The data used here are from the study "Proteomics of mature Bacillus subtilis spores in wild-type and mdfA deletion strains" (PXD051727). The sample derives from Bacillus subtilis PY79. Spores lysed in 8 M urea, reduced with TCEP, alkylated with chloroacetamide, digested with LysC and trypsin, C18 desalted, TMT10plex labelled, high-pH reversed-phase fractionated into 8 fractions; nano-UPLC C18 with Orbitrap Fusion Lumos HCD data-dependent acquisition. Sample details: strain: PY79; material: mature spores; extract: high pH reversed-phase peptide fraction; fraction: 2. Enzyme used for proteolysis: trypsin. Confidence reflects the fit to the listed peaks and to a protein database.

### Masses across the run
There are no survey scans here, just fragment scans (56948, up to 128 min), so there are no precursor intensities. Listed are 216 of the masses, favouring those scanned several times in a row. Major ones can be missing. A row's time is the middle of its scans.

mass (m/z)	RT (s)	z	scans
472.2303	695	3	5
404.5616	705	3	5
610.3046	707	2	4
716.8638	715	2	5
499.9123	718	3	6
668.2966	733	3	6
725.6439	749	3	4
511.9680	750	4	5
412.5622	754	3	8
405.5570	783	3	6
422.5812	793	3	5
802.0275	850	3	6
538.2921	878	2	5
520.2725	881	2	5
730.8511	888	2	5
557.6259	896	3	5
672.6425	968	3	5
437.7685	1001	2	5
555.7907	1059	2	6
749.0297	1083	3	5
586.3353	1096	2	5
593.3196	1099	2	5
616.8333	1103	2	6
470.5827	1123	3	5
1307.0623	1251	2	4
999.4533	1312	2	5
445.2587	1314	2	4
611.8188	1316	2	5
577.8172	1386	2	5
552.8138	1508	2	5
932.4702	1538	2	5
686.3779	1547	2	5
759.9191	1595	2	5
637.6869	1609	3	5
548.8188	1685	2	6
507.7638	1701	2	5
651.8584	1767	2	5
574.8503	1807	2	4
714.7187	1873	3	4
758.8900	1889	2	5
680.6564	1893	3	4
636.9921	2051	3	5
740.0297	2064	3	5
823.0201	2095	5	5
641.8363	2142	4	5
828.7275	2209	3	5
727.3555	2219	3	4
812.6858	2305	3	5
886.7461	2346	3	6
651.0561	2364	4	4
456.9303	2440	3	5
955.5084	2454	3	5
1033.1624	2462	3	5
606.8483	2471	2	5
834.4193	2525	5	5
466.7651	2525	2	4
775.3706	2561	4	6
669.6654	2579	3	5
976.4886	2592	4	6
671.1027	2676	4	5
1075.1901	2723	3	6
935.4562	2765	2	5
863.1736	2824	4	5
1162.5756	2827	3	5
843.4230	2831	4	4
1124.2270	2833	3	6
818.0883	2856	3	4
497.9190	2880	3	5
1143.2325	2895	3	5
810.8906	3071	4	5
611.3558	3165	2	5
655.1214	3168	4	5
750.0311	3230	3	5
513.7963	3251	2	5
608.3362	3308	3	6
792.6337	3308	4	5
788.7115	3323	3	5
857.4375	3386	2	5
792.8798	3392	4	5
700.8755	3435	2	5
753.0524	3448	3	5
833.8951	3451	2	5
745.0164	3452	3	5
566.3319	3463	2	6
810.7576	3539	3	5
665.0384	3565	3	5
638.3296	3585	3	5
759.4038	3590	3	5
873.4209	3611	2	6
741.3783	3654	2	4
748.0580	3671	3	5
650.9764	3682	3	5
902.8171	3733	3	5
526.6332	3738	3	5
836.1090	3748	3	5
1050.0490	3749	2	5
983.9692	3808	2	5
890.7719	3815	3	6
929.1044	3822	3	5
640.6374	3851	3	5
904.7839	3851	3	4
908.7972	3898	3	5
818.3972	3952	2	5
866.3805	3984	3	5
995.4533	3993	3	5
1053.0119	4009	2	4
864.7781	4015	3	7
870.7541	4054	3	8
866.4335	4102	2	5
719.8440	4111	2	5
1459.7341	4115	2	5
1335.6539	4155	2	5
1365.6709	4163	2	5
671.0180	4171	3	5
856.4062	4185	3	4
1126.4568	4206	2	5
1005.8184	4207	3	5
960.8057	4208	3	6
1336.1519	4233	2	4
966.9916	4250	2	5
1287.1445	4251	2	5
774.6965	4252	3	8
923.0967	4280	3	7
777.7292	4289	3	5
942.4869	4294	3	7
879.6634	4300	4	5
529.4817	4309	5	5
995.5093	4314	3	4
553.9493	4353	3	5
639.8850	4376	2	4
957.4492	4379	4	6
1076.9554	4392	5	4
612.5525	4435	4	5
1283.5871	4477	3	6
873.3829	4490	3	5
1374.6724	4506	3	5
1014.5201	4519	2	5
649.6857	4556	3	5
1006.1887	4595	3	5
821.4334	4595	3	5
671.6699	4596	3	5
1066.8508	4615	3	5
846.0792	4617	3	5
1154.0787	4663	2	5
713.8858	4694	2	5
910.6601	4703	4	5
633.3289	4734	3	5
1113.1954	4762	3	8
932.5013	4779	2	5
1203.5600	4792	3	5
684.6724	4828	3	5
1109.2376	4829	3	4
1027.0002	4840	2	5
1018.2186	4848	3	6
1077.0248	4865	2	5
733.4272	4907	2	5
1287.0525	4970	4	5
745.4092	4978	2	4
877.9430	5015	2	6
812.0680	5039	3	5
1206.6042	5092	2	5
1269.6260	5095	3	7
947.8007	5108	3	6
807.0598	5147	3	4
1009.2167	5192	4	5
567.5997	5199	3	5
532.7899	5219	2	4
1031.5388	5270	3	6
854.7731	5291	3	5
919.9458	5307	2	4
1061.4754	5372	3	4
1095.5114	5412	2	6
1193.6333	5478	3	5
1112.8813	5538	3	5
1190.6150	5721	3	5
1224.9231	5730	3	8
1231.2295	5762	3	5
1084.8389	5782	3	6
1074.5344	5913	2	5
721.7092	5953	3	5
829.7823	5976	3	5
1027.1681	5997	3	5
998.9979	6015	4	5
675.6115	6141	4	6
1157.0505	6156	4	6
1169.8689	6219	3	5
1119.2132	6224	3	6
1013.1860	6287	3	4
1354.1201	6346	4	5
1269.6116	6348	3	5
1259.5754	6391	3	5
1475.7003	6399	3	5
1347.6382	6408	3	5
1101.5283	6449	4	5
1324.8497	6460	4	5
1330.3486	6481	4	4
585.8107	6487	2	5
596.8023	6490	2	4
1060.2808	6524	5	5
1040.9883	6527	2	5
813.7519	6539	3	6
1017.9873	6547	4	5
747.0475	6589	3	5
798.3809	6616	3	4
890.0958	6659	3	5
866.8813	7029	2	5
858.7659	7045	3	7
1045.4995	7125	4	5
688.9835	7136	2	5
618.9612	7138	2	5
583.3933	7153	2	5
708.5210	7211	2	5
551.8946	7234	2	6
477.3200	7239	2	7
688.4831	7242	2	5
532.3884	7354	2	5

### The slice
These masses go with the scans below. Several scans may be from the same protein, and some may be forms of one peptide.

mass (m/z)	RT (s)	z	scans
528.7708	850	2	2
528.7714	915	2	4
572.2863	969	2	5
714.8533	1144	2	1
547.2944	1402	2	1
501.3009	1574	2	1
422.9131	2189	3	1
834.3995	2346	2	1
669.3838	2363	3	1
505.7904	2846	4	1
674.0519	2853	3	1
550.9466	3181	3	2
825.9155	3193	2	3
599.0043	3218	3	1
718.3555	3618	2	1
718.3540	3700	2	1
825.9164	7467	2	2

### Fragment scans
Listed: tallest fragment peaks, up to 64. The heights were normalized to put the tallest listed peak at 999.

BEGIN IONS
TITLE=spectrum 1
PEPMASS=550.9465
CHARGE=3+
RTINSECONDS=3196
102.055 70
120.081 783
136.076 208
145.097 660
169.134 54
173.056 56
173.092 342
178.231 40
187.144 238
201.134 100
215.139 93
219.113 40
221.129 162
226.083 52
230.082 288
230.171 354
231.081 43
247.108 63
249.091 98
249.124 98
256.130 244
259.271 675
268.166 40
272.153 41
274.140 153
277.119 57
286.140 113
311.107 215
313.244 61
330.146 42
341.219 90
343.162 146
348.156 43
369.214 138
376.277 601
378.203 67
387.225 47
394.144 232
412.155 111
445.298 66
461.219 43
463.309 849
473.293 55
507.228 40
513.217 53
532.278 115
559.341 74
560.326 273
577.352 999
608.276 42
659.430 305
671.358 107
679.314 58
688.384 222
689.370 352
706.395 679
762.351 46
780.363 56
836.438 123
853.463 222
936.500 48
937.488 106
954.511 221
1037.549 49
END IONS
Ranking:
- TATIYM[Oxidation]TFENSK[TMT6plex]: 99%
Annotated peaks:
immonium E 102.055
immonium F 120.081
immonium Y 136.076
a2+ 145.097
b2+ 173.092
int TI-CO 187.144
int TI 215.139
int TF-CO 221.129
tag ion 230.171
int M[Oxidation]T-H2O 231.081
int M[Oxidation]T 249.091
int TF 249.124
b3-H2O+ 256.130
b3+ 274.140
int FE 277.119
int YM[Oxidation] 311.107
b4-H2O+ 369.214
y1+ 376.277
int TIY 378.203
b4+ 387.225
int YM[Oxidation]T-H2O 394.144
int YM[Oxidation]T 412.155
y2-H2O+ 445.298
y2+ 463.309
b5-H2O+ 532.278
y3-H2O+ 559.341
y3-NH3+ 560.326
y3+ 577.352
b6-H2O+ 679.314
y4-H2O+ 688.384
y4-NH3+ 689.370
y4+ 706.395
b7-H2O+ 780.363
y5-NH3+ 836.438
y5+ 853.463
y6-H2O+ 936.500
y6-NH3+ 937.488
y6+ 954.511
y7-CH4SO+ 1037.549

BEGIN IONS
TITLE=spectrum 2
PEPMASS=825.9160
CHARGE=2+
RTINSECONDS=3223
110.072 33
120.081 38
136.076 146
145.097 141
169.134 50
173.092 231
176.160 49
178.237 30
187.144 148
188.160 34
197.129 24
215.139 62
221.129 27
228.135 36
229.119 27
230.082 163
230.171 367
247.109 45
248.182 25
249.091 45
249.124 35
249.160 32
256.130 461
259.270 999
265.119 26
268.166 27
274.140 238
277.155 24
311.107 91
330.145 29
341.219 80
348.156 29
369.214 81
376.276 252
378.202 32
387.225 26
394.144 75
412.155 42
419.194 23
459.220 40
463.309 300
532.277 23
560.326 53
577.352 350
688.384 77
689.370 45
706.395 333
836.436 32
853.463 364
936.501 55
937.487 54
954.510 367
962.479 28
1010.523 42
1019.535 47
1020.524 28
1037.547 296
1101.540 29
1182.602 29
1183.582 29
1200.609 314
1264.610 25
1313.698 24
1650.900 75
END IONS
Same neutral mass as scan 1, in a different charge state and at about the same time. The peaks in common include scan 1's b3+, b4+, y1+, y2+, y3+, y4+, y5+ and y6+.
Ranking:
- TATIYM[Oxidation]TFENSK[TMT6plex]: 99%
Annotated peaks:
immonium F 120.081
immonium Y 136.076
a2+ 145.097
b2+ 173.092
int TI-CO 187.144
int TI-H2O 197.129
int TI 215.139
int TF-CO 221.129
tag ion 230.171
int M[Oxidation]T 249.091
int TF 249.124
int IY-CO 249.160
b3-H2O+ 256.130
b3+ 274.140
int IY 277.155
int YM[Oxidation] 311.107
b4-H2O+ 369.214
y1+ 376.276
int TIY 378.202
b4+ 387.225
int YM[Oxidation]T-H2O 394.144
int YM[Oxidation]T 412.155
y2+ 463.309
b5-H2O+ 532.277
y3-NH3+ 560.326
y3+ 577.352
y4-H2O+ 688.384
y4-NH3+ 689.370
y4+ 706.395
y5-NH3+ 836.436
y5+ 853.463
y6-H2O+ 936.501
y6-NH3+ 937.487
y6+ 954.510
y7-CH4SO+ 1037.547
y7+ 1101.540
y8-CH4SO+ 1200.609
y8+ 1264.610
y9-CH4SO+ 1313.698

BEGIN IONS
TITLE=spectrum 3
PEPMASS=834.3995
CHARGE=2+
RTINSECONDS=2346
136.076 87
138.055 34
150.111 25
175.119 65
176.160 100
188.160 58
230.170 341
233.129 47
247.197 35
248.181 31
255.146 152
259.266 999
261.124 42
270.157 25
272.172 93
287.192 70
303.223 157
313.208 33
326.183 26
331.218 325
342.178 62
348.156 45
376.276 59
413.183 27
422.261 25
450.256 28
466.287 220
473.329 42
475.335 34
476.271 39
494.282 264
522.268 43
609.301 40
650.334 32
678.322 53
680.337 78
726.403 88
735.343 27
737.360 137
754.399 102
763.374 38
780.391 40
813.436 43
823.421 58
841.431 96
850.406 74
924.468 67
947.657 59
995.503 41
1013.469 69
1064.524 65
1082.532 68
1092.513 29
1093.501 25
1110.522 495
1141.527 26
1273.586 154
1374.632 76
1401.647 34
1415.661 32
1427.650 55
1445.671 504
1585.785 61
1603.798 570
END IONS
Ranking:
- [TMT6plex]-TYPYSM[Oxidation]ASYSPR: 99%
Annotated peaks:
immonium Y 136.076
y1+ 175.119
tag ion 230.170
y2-NH3+ 255.146
y2+ 272.172
a1+ 303.223
b1+ 331.218
y3-NH3+ 342.178
int PYS 348.156
a2+ 466.287
b2-H2O+ 476.271
b2+ 494.282
y4+ 522.268
y5+ 609.301
y6+ 680.337
a4+ 726.403
b4+ 754.399
y7-CH4SO+ 763.374
a5+ 813.436
b5-H2O+ 823.421
b5+ 841.431
y8-CH4SO+ 850.406
b6-CH4SO+ 924.468
b7-CH4SO+ 995.503
y9-CH4SO+ 1013.469
b8-CH4SO+ 1082.532
y10-CH4SO+ 1110.522
y11-CH4SO+ 1273.586

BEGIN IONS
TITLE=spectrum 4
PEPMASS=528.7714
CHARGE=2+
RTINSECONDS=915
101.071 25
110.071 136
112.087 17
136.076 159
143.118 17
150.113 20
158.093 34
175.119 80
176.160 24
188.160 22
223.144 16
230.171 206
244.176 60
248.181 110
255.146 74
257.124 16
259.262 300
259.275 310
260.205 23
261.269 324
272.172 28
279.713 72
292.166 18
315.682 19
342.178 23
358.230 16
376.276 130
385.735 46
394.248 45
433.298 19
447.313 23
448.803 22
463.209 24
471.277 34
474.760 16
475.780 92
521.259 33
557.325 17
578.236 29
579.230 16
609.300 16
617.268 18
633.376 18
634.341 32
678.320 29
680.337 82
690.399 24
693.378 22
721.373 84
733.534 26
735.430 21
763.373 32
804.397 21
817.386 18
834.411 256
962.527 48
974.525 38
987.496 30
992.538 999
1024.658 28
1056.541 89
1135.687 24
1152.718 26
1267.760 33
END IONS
Relative to scan 3, the neutral mass is about 611.26 Da lighter. Shared peaks include that scan's y1+, y2+, y5+ and y6+.
Ranking:
- [TMT6plex]-M[Oxidation]ASYSPR: 80%
- anything else: 20%
Annotated peaks:
immonium R-NH3 112.087
immonium Y 136.076
y1-NH3+ 158.093
y1+ 175.119
tag ion 230.171
y2-NH3+ 255.146
y2+ 272.172
y3-NH3+ 342.178
b3-CH4SO+ 471.277
y5+ 609.300
b4-CH4SO+ 634.341
y6+ 680.337
b5-CH4SO+ 721.373
parent+ 1056.541

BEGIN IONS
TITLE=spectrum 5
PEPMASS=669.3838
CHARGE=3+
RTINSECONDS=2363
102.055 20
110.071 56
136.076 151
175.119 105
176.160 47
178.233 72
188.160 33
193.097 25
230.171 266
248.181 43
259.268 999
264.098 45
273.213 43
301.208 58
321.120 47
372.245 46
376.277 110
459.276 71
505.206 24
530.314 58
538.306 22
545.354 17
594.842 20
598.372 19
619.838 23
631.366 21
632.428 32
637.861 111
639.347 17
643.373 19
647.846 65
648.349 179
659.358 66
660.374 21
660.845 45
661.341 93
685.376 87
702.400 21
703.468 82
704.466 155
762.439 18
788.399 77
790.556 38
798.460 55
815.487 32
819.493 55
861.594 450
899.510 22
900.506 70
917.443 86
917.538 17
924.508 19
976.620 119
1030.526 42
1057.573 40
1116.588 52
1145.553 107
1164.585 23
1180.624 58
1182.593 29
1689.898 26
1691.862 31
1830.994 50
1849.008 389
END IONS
Ranking:
- [TMT6plex]-AASAEEELN[Deamidated]AGK[TMT6plex]K[TMT6plex]: 99%
Annotated peaks:
immonium E 102.055
tag ion 230.171
a1+ 273.213
b1+ 301.208
b2+ 372.245
y1+ 376.277
b3+ 459.276
b4+ 530.314
y6++ 545.354
a5+ 631.366
b5+ 659.358
b6+ 788.399
y3+ 790.556
y4+ 861.594
b7+ 917.443
y5+ 976.620
b8+ 1030.526
b9+ 1145.553

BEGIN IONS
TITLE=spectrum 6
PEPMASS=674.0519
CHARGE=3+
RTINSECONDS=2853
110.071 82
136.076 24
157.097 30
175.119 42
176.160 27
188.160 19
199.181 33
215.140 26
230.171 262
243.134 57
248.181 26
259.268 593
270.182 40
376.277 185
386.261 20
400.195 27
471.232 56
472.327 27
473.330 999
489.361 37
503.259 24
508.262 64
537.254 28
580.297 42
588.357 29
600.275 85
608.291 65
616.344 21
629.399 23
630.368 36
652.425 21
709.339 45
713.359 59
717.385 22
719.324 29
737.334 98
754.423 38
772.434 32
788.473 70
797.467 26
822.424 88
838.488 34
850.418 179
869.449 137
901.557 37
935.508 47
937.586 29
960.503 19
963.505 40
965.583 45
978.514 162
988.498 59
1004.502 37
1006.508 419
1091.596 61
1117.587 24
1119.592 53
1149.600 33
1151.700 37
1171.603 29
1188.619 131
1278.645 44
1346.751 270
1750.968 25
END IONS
Ranking:
- GVIEAAGRDHIIISDPK[TMT6plex]: 99%
Annotated peaks:
immonium H 110.071
b2+ 157.097
int IE-CO 215.140
tag ion 230.171
int IE 243.134
b3+ 270.182
y1+ 376.277
int AGRD 400.195
y2+ 473.330
y3+ 588.357
b8+ 754.423
y5+ 788.473
b9+ 869.449
y6+ 901.557
a10+ 978.514
b10-H2O+ 988.498
b10+ 1006.508
a11+ 1091.596
b11+ 1119.592
y8+ 1151.700
y14+ 1750.968

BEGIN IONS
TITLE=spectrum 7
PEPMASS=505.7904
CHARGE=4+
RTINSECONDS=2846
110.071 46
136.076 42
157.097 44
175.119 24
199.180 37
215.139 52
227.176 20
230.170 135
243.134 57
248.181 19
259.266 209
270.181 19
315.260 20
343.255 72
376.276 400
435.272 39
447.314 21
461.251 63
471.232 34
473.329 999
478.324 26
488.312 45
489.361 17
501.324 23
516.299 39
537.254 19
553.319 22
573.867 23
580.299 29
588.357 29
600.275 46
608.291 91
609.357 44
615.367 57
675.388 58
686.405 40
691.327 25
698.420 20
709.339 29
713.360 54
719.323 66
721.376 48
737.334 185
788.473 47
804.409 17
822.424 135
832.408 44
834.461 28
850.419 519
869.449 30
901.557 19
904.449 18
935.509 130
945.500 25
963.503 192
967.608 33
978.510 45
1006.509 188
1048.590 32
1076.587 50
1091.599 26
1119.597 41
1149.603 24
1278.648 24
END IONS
Same neutral mass as scan 6, in a different charge state and at about the same time. The peaks in common include scan 6's b9+, b10+, b11+, y1+, y2+, y3+, y5+ and y6+.
Ranking:
- GVIEAAGRDHIIISDPK[TMT6plex]: 99%
Annotated peaks:
immonium H 110.071
b2+ 157.097
tag ion 230.170
b3+ 270.181
y1+ 376.276
y2+ 473.329
y3+ 588.357
y4+ 675.388
y5+ 788.473
b9+ 869.449
y6+ 901.557
a10+ 978.510
b10+ 1006.509
a11+ 1091.599
b11+ 1119.597

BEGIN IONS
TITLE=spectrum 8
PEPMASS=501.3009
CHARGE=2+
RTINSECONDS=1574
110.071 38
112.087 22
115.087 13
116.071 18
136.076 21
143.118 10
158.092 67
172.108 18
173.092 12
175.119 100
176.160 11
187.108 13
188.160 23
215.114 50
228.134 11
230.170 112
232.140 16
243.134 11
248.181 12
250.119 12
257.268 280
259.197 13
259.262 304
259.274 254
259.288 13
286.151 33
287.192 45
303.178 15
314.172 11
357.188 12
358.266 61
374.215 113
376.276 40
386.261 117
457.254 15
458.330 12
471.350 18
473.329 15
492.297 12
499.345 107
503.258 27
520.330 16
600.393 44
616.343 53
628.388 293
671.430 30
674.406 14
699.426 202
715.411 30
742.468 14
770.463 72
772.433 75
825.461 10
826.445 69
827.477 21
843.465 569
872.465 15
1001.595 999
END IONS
Ranking:
- [TMT6plex]-GVIEAAGR: 99%
Annotated peaks:
immonium R-NH3 112.087
y1-NH3+ 158.092
y1+ 175.119
y2-NH3+ 215.114
tag ion 230.170
y2+ 232.140
a1+ 259.197
y3-NH3+ 286.151
b1+ 287.192
y3+ 303.178
int IEA 314.172
y4-NH3+ 357.188
a2+ 358.266
y4+ 374.215
b2+ 386.261
a3+ 471.350
parent-H2O++ 492.297
b3+ 499.345
y5+ 503.258
a4+ 600.393
y6+ 616.343
b4+ 628.388
a5+ 671.430
b5+ 699.426
y7+ 715.411
a6+ 742.468
b6+ 770.463
b7+ 827.477
parent+ 1001.595

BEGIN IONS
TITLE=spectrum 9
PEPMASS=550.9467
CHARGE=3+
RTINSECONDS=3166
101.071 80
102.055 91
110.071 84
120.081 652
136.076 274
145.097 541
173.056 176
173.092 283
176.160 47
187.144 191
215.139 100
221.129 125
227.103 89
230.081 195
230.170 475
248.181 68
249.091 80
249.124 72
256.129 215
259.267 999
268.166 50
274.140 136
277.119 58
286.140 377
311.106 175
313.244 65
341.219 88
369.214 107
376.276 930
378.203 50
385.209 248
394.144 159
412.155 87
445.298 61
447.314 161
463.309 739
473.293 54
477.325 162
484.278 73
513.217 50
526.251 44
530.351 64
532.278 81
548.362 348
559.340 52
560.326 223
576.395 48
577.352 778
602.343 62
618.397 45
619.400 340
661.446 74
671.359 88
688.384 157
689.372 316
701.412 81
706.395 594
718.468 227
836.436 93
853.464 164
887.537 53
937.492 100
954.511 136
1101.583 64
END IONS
The same precursor as scan 1. Shared peaks include that scan's b2+, b3+, y1+, y2+, y3+, y4+, y5+ and y6+.
Ranking:
- TATIYM[Oxidation]TFENSK[TMT6plex]: 99%
Annotated peaks:
immonium E 102.055
immonium F 120.081
immonium Y 136.076
a2+ 145.097
b2+ 173.092
int TI-CO 187.144
int TI 215.139
int TF-CO 221.129
tag ion 230.170
int M[Oxidation]T 249.091
int TF 249.124
b3-H2O+ 256.129
b3+ 274.140
int FE 277.119
int YM[Oxidation] 311.106
b4-H2O+ 369.214
y1+ 376.276
int TIY 378.203
int YM[Oxidation]T-H2O 394.144
int YM[Oxidation]T 412.155
y2-H2O+ 445.298
y2+ 463.309
b5-H2O+ 532.278
y3-H2O+ 559.340
y3-NH3+ 560.326
y3+ 577.352
y4-H2O+ 688.384
y4-NH3+ 689.372
y4+ 706.395
y5-NH3+ 836.436
y5+ 853.464
y6-NH3+ 937.492
y6+ 954.511

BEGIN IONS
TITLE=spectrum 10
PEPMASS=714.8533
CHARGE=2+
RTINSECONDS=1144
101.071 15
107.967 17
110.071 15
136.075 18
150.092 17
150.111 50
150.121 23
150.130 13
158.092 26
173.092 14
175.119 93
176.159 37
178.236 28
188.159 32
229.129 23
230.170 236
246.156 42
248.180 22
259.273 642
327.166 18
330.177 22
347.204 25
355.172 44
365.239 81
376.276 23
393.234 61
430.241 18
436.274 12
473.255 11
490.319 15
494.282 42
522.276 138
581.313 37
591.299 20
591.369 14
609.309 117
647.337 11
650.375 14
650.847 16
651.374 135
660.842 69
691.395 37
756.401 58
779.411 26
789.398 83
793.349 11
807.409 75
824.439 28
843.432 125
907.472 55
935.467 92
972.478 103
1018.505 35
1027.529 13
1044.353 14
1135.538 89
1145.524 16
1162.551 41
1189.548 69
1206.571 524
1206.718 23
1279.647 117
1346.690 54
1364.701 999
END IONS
Ranking:
- [TMT6plex]-YESPTQM[Oxidation]TAR: 99%
Annotated peaks:
immonium Q 101.071
immonium Y 136.075
y1-NH3+ 158.092
y1+ 175.119
y2-NH3+ 229.129
tag ion 230.170
y2+ 246.156
y3-NH3+ 330.177
y3+ 347.204
a1+ 365.239
b1+ 393.234
y4-CH4SO+ 430.241
a2+ 494.282
b2+ 522.276
a3+ 581.313
b3-H2O+ 591.299
b3+ 609.309
y7-CH4SO+ 756.401
a5+ 779.411
b5-H2O+ 789.398
b5+ 807.409
y8-CH4SO+ 843.432
a6+ 907.472
b6+ 935.467
y9-CH4SO+ 972.478
b7-CH4SO+ 1018.505

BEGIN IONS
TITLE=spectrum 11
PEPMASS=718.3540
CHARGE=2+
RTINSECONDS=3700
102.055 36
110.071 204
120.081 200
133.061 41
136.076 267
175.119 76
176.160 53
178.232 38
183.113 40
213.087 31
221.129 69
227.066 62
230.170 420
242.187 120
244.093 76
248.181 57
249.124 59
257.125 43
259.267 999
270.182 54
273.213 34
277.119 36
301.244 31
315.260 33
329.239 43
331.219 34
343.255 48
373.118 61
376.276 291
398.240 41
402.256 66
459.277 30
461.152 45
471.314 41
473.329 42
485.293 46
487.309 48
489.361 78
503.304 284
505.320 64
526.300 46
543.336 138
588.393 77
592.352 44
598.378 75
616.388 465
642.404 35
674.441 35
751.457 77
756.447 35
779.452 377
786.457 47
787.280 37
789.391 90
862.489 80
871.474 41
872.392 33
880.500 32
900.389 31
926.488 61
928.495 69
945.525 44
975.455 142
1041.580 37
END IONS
Ranking:
- [TMT6plex]-TATIYM[Oxidation]TFEN: 99%
Annotated peaks:
immonium E 102.055
immonium F 120.081
y1+ 133.061
immonium Y 136.076
tag ion 230.170
y2-H2O+ 244.093
b1+ 331.219
b2+ 402.256
b3-H2O+ 485.293
b3+ 503.304
a4+ 588.393
b4-H2O+ 598.378
b4+ 616.388
a5+ 751.457
b5+ 779.452
b6-CH4SO+ 862.489
b6+ 926.488

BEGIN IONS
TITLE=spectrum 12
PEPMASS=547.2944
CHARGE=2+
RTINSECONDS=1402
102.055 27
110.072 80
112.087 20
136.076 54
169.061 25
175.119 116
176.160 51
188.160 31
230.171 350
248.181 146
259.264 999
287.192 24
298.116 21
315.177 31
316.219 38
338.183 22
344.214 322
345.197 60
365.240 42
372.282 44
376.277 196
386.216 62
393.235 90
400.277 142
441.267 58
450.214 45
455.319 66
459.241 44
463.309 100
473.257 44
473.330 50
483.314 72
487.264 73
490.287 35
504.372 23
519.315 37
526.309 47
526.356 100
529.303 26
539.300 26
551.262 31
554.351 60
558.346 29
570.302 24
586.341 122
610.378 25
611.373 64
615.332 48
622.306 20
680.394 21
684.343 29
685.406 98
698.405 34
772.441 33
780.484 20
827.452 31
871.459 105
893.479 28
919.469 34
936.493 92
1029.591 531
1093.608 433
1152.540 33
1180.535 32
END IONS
Ranking:
- [TMT6plex]-DQLVSM[Oxidation]R: 70%
- anything else: 30%
Annotated peaks:
immonium R-NH3 112.087
y1+ 175.119
tag ion 230.171
b1+ 345.197
b2+ 473.257
a3+ 558.346
b3+ 586.341
b4+ 685.406
b5+ 772.441
b6+ 919.469

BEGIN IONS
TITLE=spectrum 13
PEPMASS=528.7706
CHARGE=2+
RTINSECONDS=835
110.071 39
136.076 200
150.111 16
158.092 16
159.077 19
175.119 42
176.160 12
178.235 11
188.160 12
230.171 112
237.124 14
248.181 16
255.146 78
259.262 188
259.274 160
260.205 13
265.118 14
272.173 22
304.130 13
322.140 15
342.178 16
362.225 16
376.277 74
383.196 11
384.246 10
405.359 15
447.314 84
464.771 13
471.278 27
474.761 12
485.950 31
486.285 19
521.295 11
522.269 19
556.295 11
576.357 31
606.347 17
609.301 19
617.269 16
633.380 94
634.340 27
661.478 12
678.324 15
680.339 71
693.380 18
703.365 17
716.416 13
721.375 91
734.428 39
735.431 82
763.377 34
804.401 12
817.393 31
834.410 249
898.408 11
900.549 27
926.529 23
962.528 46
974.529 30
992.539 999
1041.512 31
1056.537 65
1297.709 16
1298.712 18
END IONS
Against scan 3, this peptide measures about 611.26 Da lighter. The peaks in common include scan 3's y1+, y2+, y4+, y5+ and y6+.
Ranking:
- [TMT6plex]-M[Oxidation]ASYSPR: 90%
Annotated peaks:
immonium Y 136.076
y1-NH3+ 158.092
y1+ 175.119
tag ion 230.171
y2-NH3+ 255.146
y2+ 272.173
y3-NH3+ 342.178
b2-CH4SO+ 384.246
b3-CH4SO+ 471.278
y4+ 522.269
y5+ 609.301
b4-CH4SO+ 634.340
y6+ 680.339
b5-CH4SO+ 721.375
parent+ 1056.537

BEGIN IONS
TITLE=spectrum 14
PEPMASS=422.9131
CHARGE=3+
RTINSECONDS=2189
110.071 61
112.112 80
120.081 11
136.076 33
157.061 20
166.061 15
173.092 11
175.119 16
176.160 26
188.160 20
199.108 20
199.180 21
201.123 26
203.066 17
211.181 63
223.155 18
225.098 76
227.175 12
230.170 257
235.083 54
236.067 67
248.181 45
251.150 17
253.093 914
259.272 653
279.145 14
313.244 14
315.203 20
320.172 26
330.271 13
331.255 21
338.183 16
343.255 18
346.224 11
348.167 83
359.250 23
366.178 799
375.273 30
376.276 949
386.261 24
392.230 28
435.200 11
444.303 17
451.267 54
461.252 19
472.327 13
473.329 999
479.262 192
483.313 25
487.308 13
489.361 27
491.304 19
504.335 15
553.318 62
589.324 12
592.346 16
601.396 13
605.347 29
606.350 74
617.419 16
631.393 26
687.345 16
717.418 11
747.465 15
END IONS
Against scan 7, this peptide measures about 753.42 Da lighter. Shared peaks include scan 7's y1+ and y2+. Shifted by that mass: that scan's b10+ to 253.093 (b2+ here), b11+ to 366.178 (b3+ here).
Ranking:
- DHIIISDPK[TMT6plex]: 99%
Annotated peaks:
immonium H 110.071
int II-CO 199.180
int IS 201.123
int SD 203.066
int HI-CO 223.155
a2+ 225.098
int II 227.175
tag ion 230.170
b2-H2O+ 235.083
int HI 251.150
b2+ 253.093
a3+ 338.183
b3-H2O+ 348.167
y1-NH3+ 359.250
b3+ 366.178
y1+ 376.276
a4+ 451.267
b4-H2O+ 461.252
y2+ 473.329
b4+ 479.262
b5+ 592.346

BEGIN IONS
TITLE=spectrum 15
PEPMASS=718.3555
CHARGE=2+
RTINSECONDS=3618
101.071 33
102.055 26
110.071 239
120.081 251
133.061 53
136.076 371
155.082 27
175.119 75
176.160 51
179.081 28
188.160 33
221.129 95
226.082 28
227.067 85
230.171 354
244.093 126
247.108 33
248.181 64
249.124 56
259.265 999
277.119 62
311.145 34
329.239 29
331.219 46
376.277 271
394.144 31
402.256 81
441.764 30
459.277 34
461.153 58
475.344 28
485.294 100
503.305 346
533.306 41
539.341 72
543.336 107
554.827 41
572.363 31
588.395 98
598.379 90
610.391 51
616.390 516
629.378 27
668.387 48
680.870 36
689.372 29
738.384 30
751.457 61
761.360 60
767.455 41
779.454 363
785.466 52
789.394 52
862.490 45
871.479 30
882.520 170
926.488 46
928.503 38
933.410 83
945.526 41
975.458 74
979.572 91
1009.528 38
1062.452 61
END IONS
Same precursor as scan 11. Shared peaks include scan 11's b1+, b2+, b3+, b4+, b5+, b6+ and y1+.
Ranking:
- [TMT6plex]-TATIYM[Oxidation]TFEN: 99%
Annotated peaks:
immonium E 102.055
immonium F 120.081
y1+ 133.061
immonium Y 136.076
tag ion 230.171
y2-H2O+ 244.093
b1+ 331.219
b2+ 402.256
b3-H2O+ 485.294
b3+ 503.305
a4+ 588.395
b4-H2O+ 598.379
b4+ 616.390
a5+ 751.457
b5+ 779.454
b6-CH4SO+ 862.490
b6+ 926.488
y7+ 933.410
b7-H2O+ 1009.528

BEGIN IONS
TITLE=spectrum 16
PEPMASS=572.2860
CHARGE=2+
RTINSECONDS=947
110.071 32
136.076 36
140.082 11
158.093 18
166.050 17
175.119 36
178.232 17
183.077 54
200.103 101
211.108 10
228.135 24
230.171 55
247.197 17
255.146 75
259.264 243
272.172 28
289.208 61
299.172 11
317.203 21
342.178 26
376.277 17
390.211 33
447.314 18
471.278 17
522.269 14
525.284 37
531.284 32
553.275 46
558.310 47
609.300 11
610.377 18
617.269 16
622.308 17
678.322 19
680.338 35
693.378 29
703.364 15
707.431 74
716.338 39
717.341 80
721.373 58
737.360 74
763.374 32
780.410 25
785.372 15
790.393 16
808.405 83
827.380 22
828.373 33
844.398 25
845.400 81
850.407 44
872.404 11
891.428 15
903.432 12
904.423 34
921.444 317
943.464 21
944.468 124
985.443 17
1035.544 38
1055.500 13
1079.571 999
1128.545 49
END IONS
Against scan 13, this peptide measures about 87.03 Da heavier. Recurring here: scan 13's y1+, y2+, y4+, y5+ and y6+.
Ranking:
- [TMT6plex]-SM[Oxidation]ASYSPR: 90%
Annotated peaks:
immonium Y 136.076
y1-NH3+ 158.093
y1+ 175.119
tag ion 230.171
y2-NH3+ 255.146
y2+ 272.172
a1+ 289.208
b1+ 317.203
y3-NH3+ 342.178
b3-CH4SO+ 471.278
y4+ 522.269
b4-CH4SO+ 558.310
y5+ 609.300
b4+ 622.308
y6+ 680.338
b5-CH4SO+ 721.373
y7-CH4SO+ 763.374
b5+ 785.372
b6-CH4SO+ 808.405
y7+ 827.380
b6+ 872.404

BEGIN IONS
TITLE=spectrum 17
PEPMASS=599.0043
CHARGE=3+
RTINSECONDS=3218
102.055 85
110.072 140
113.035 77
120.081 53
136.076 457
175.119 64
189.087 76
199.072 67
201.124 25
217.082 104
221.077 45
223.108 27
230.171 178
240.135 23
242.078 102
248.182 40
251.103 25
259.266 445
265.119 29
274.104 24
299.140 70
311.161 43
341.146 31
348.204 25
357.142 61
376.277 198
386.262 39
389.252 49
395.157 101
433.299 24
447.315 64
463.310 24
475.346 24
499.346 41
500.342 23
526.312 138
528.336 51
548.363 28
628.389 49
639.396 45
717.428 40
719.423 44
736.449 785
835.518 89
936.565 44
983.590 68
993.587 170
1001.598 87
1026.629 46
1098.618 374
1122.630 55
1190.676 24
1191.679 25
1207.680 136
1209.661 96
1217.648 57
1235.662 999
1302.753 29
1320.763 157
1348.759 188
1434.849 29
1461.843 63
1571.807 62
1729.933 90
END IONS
Compared with scan 8, the neutral mass is about 793.40 Da heavier. The peaks in common include scan 8's b2+, b3+ and b4+.
Ranking:
- [TMT6plex]-GVIEAAGRDHIIISD: 99%
Annotated peaks:
immonium E 102.055
immonium H 110.072
y2+ 221.077
tag ion 230.171
b2+ 386.262
b3+ 499.346
b4+ 628.389
b8+ 983.590
b9+ 1098.618
a11+ 1320.763
b11+ 1348.759
b12+ 1461.843

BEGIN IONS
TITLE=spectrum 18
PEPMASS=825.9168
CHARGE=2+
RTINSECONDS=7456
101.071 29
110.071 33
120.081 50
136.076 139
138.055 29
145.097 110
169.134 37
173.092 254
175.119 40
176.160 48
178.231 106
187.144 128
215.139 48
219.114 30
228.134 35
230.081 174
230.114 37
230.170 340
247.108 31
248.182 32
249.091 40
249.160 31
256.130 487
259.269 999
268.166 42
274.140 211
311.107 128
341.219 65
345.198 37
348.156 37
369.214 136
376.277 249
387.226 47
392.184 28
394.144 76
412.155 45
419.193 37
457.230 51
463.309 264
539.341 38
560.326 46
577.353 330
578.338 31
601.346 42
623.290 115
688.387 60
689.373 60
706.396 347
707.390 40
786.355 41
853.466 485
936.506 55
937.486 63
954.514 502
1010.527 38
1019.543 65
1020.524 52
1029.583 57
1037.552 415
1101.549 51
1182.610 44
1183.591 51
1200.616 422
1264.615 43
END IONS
The same neutral mass as scan 9, in a different charge state, but 72 min later. Shared peaks include that scan's b2+, b3+, y1+, y2+, y3+, y4+, y5+ and y6+.
Ranking:
- TATIYM[Oxidation]TFENSK[TMT6plex]: 99%
Annotated peaks:
immonium F 120.081
immonium Y 136.076
a2+ 145.097
b2+ 173.092
int TI-CO 187.144
int TI 215.139
tag ion 230.170
int M[Oxidation]T 249.091
b3-H2O+ 256.130
b3+ 274.140
int YM[Oxidation] 311.107
b4-H2O+ 369.214
y1+ 376.277
b4+ 387.226
int YM[Oxidation]T-H2O 394.144
int YM[Oxidation]T 412.155
y2+ 463.309
y3-NH3+ 560.326
y3+ 577.353
y4-H2O+ 688.387
y4-NH3+ 689.373
y4+ 706.396
y5+ 853.466
y6-H2O+ 936.506
y6-NH3+ 937.486
y6+ 954.514
y7-CH4SO+ 1037.552
y7+ 1101.549
y8-CH4SO+ 1200.616
y8+ 1264.615

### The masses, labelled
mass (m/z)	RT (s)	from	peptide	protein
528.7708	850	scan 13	[TMT6plex]-M[Oxidation]ASYSPR	gerQ
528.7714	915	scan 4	[TMT6plex]-M[Oxidation]ASYSPR (uncertain)	gerQ, if the peptide is right
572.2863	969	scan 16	[TMT6plex]-SM[Oxidation]ASYSPR	gerQ
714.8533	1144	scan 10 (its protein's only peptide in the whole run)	[TMT6plex]-YESPTQM[Oxidation]TAR	bioI (rests on one peptide)
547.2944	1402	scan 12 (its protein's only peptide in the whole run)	[TMT6plex]-DQLVSM[Oxidation]R (uncertain)	spoVR, if the peptide is right (rests on one peptide)
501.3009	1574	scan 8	[TMT6plex]-GVIEAAGR	gerQ
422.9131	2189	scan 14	DHIIISDPK[TMT6plex]	gerQ
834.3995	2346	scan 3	[TMT6plex]-TYPYSM[Oxidation]ASYSPR	gerQ
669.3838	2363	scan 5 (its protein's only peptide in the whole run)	[TMT6plex]-AASAEEELN[Deamidated]AGK[TMT6plex]K[TMT6plex]	rsmG (rests on one peptide)
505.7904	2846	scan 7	GVIEAAGRDHIIISDPK[TMT6plex]	gerQ
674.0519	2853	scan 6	GVIEAAGRDHIIISDPK[TMT6plex]	gerQ
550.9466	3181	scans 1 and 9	TATIYM[Oxidation]TFENSK[TMT6plex]	gerQ
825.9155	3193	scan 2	TATIYM[Oxidation]TFENSK[TMT6plex]	gerQ
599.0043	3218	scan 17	[TMT6plex]-GVIEAAGRDHIIISD	gerQ
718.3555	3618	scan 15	[TMT6plex]-TATIYM[Oxidation]TFEN	gerQ
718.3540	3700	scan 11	[TMT6plex]-TATIYM[Oxidation]TFEN	gerQ
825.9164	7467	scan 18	TATIYM[Oxidation]TFENSK[TMT6plex]	gerQ

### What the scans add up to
- Scans 1, 2, 3, 6, 7, 8, 9, 11, 13, 14, 15, 16, 17 and 18: 9 peptides of Spore coat protein GerQ (gerQ, P39620). These scans cover residues 110-121, 130-146 and 170-181 of its 181 residues. Scan 4 may belong here too.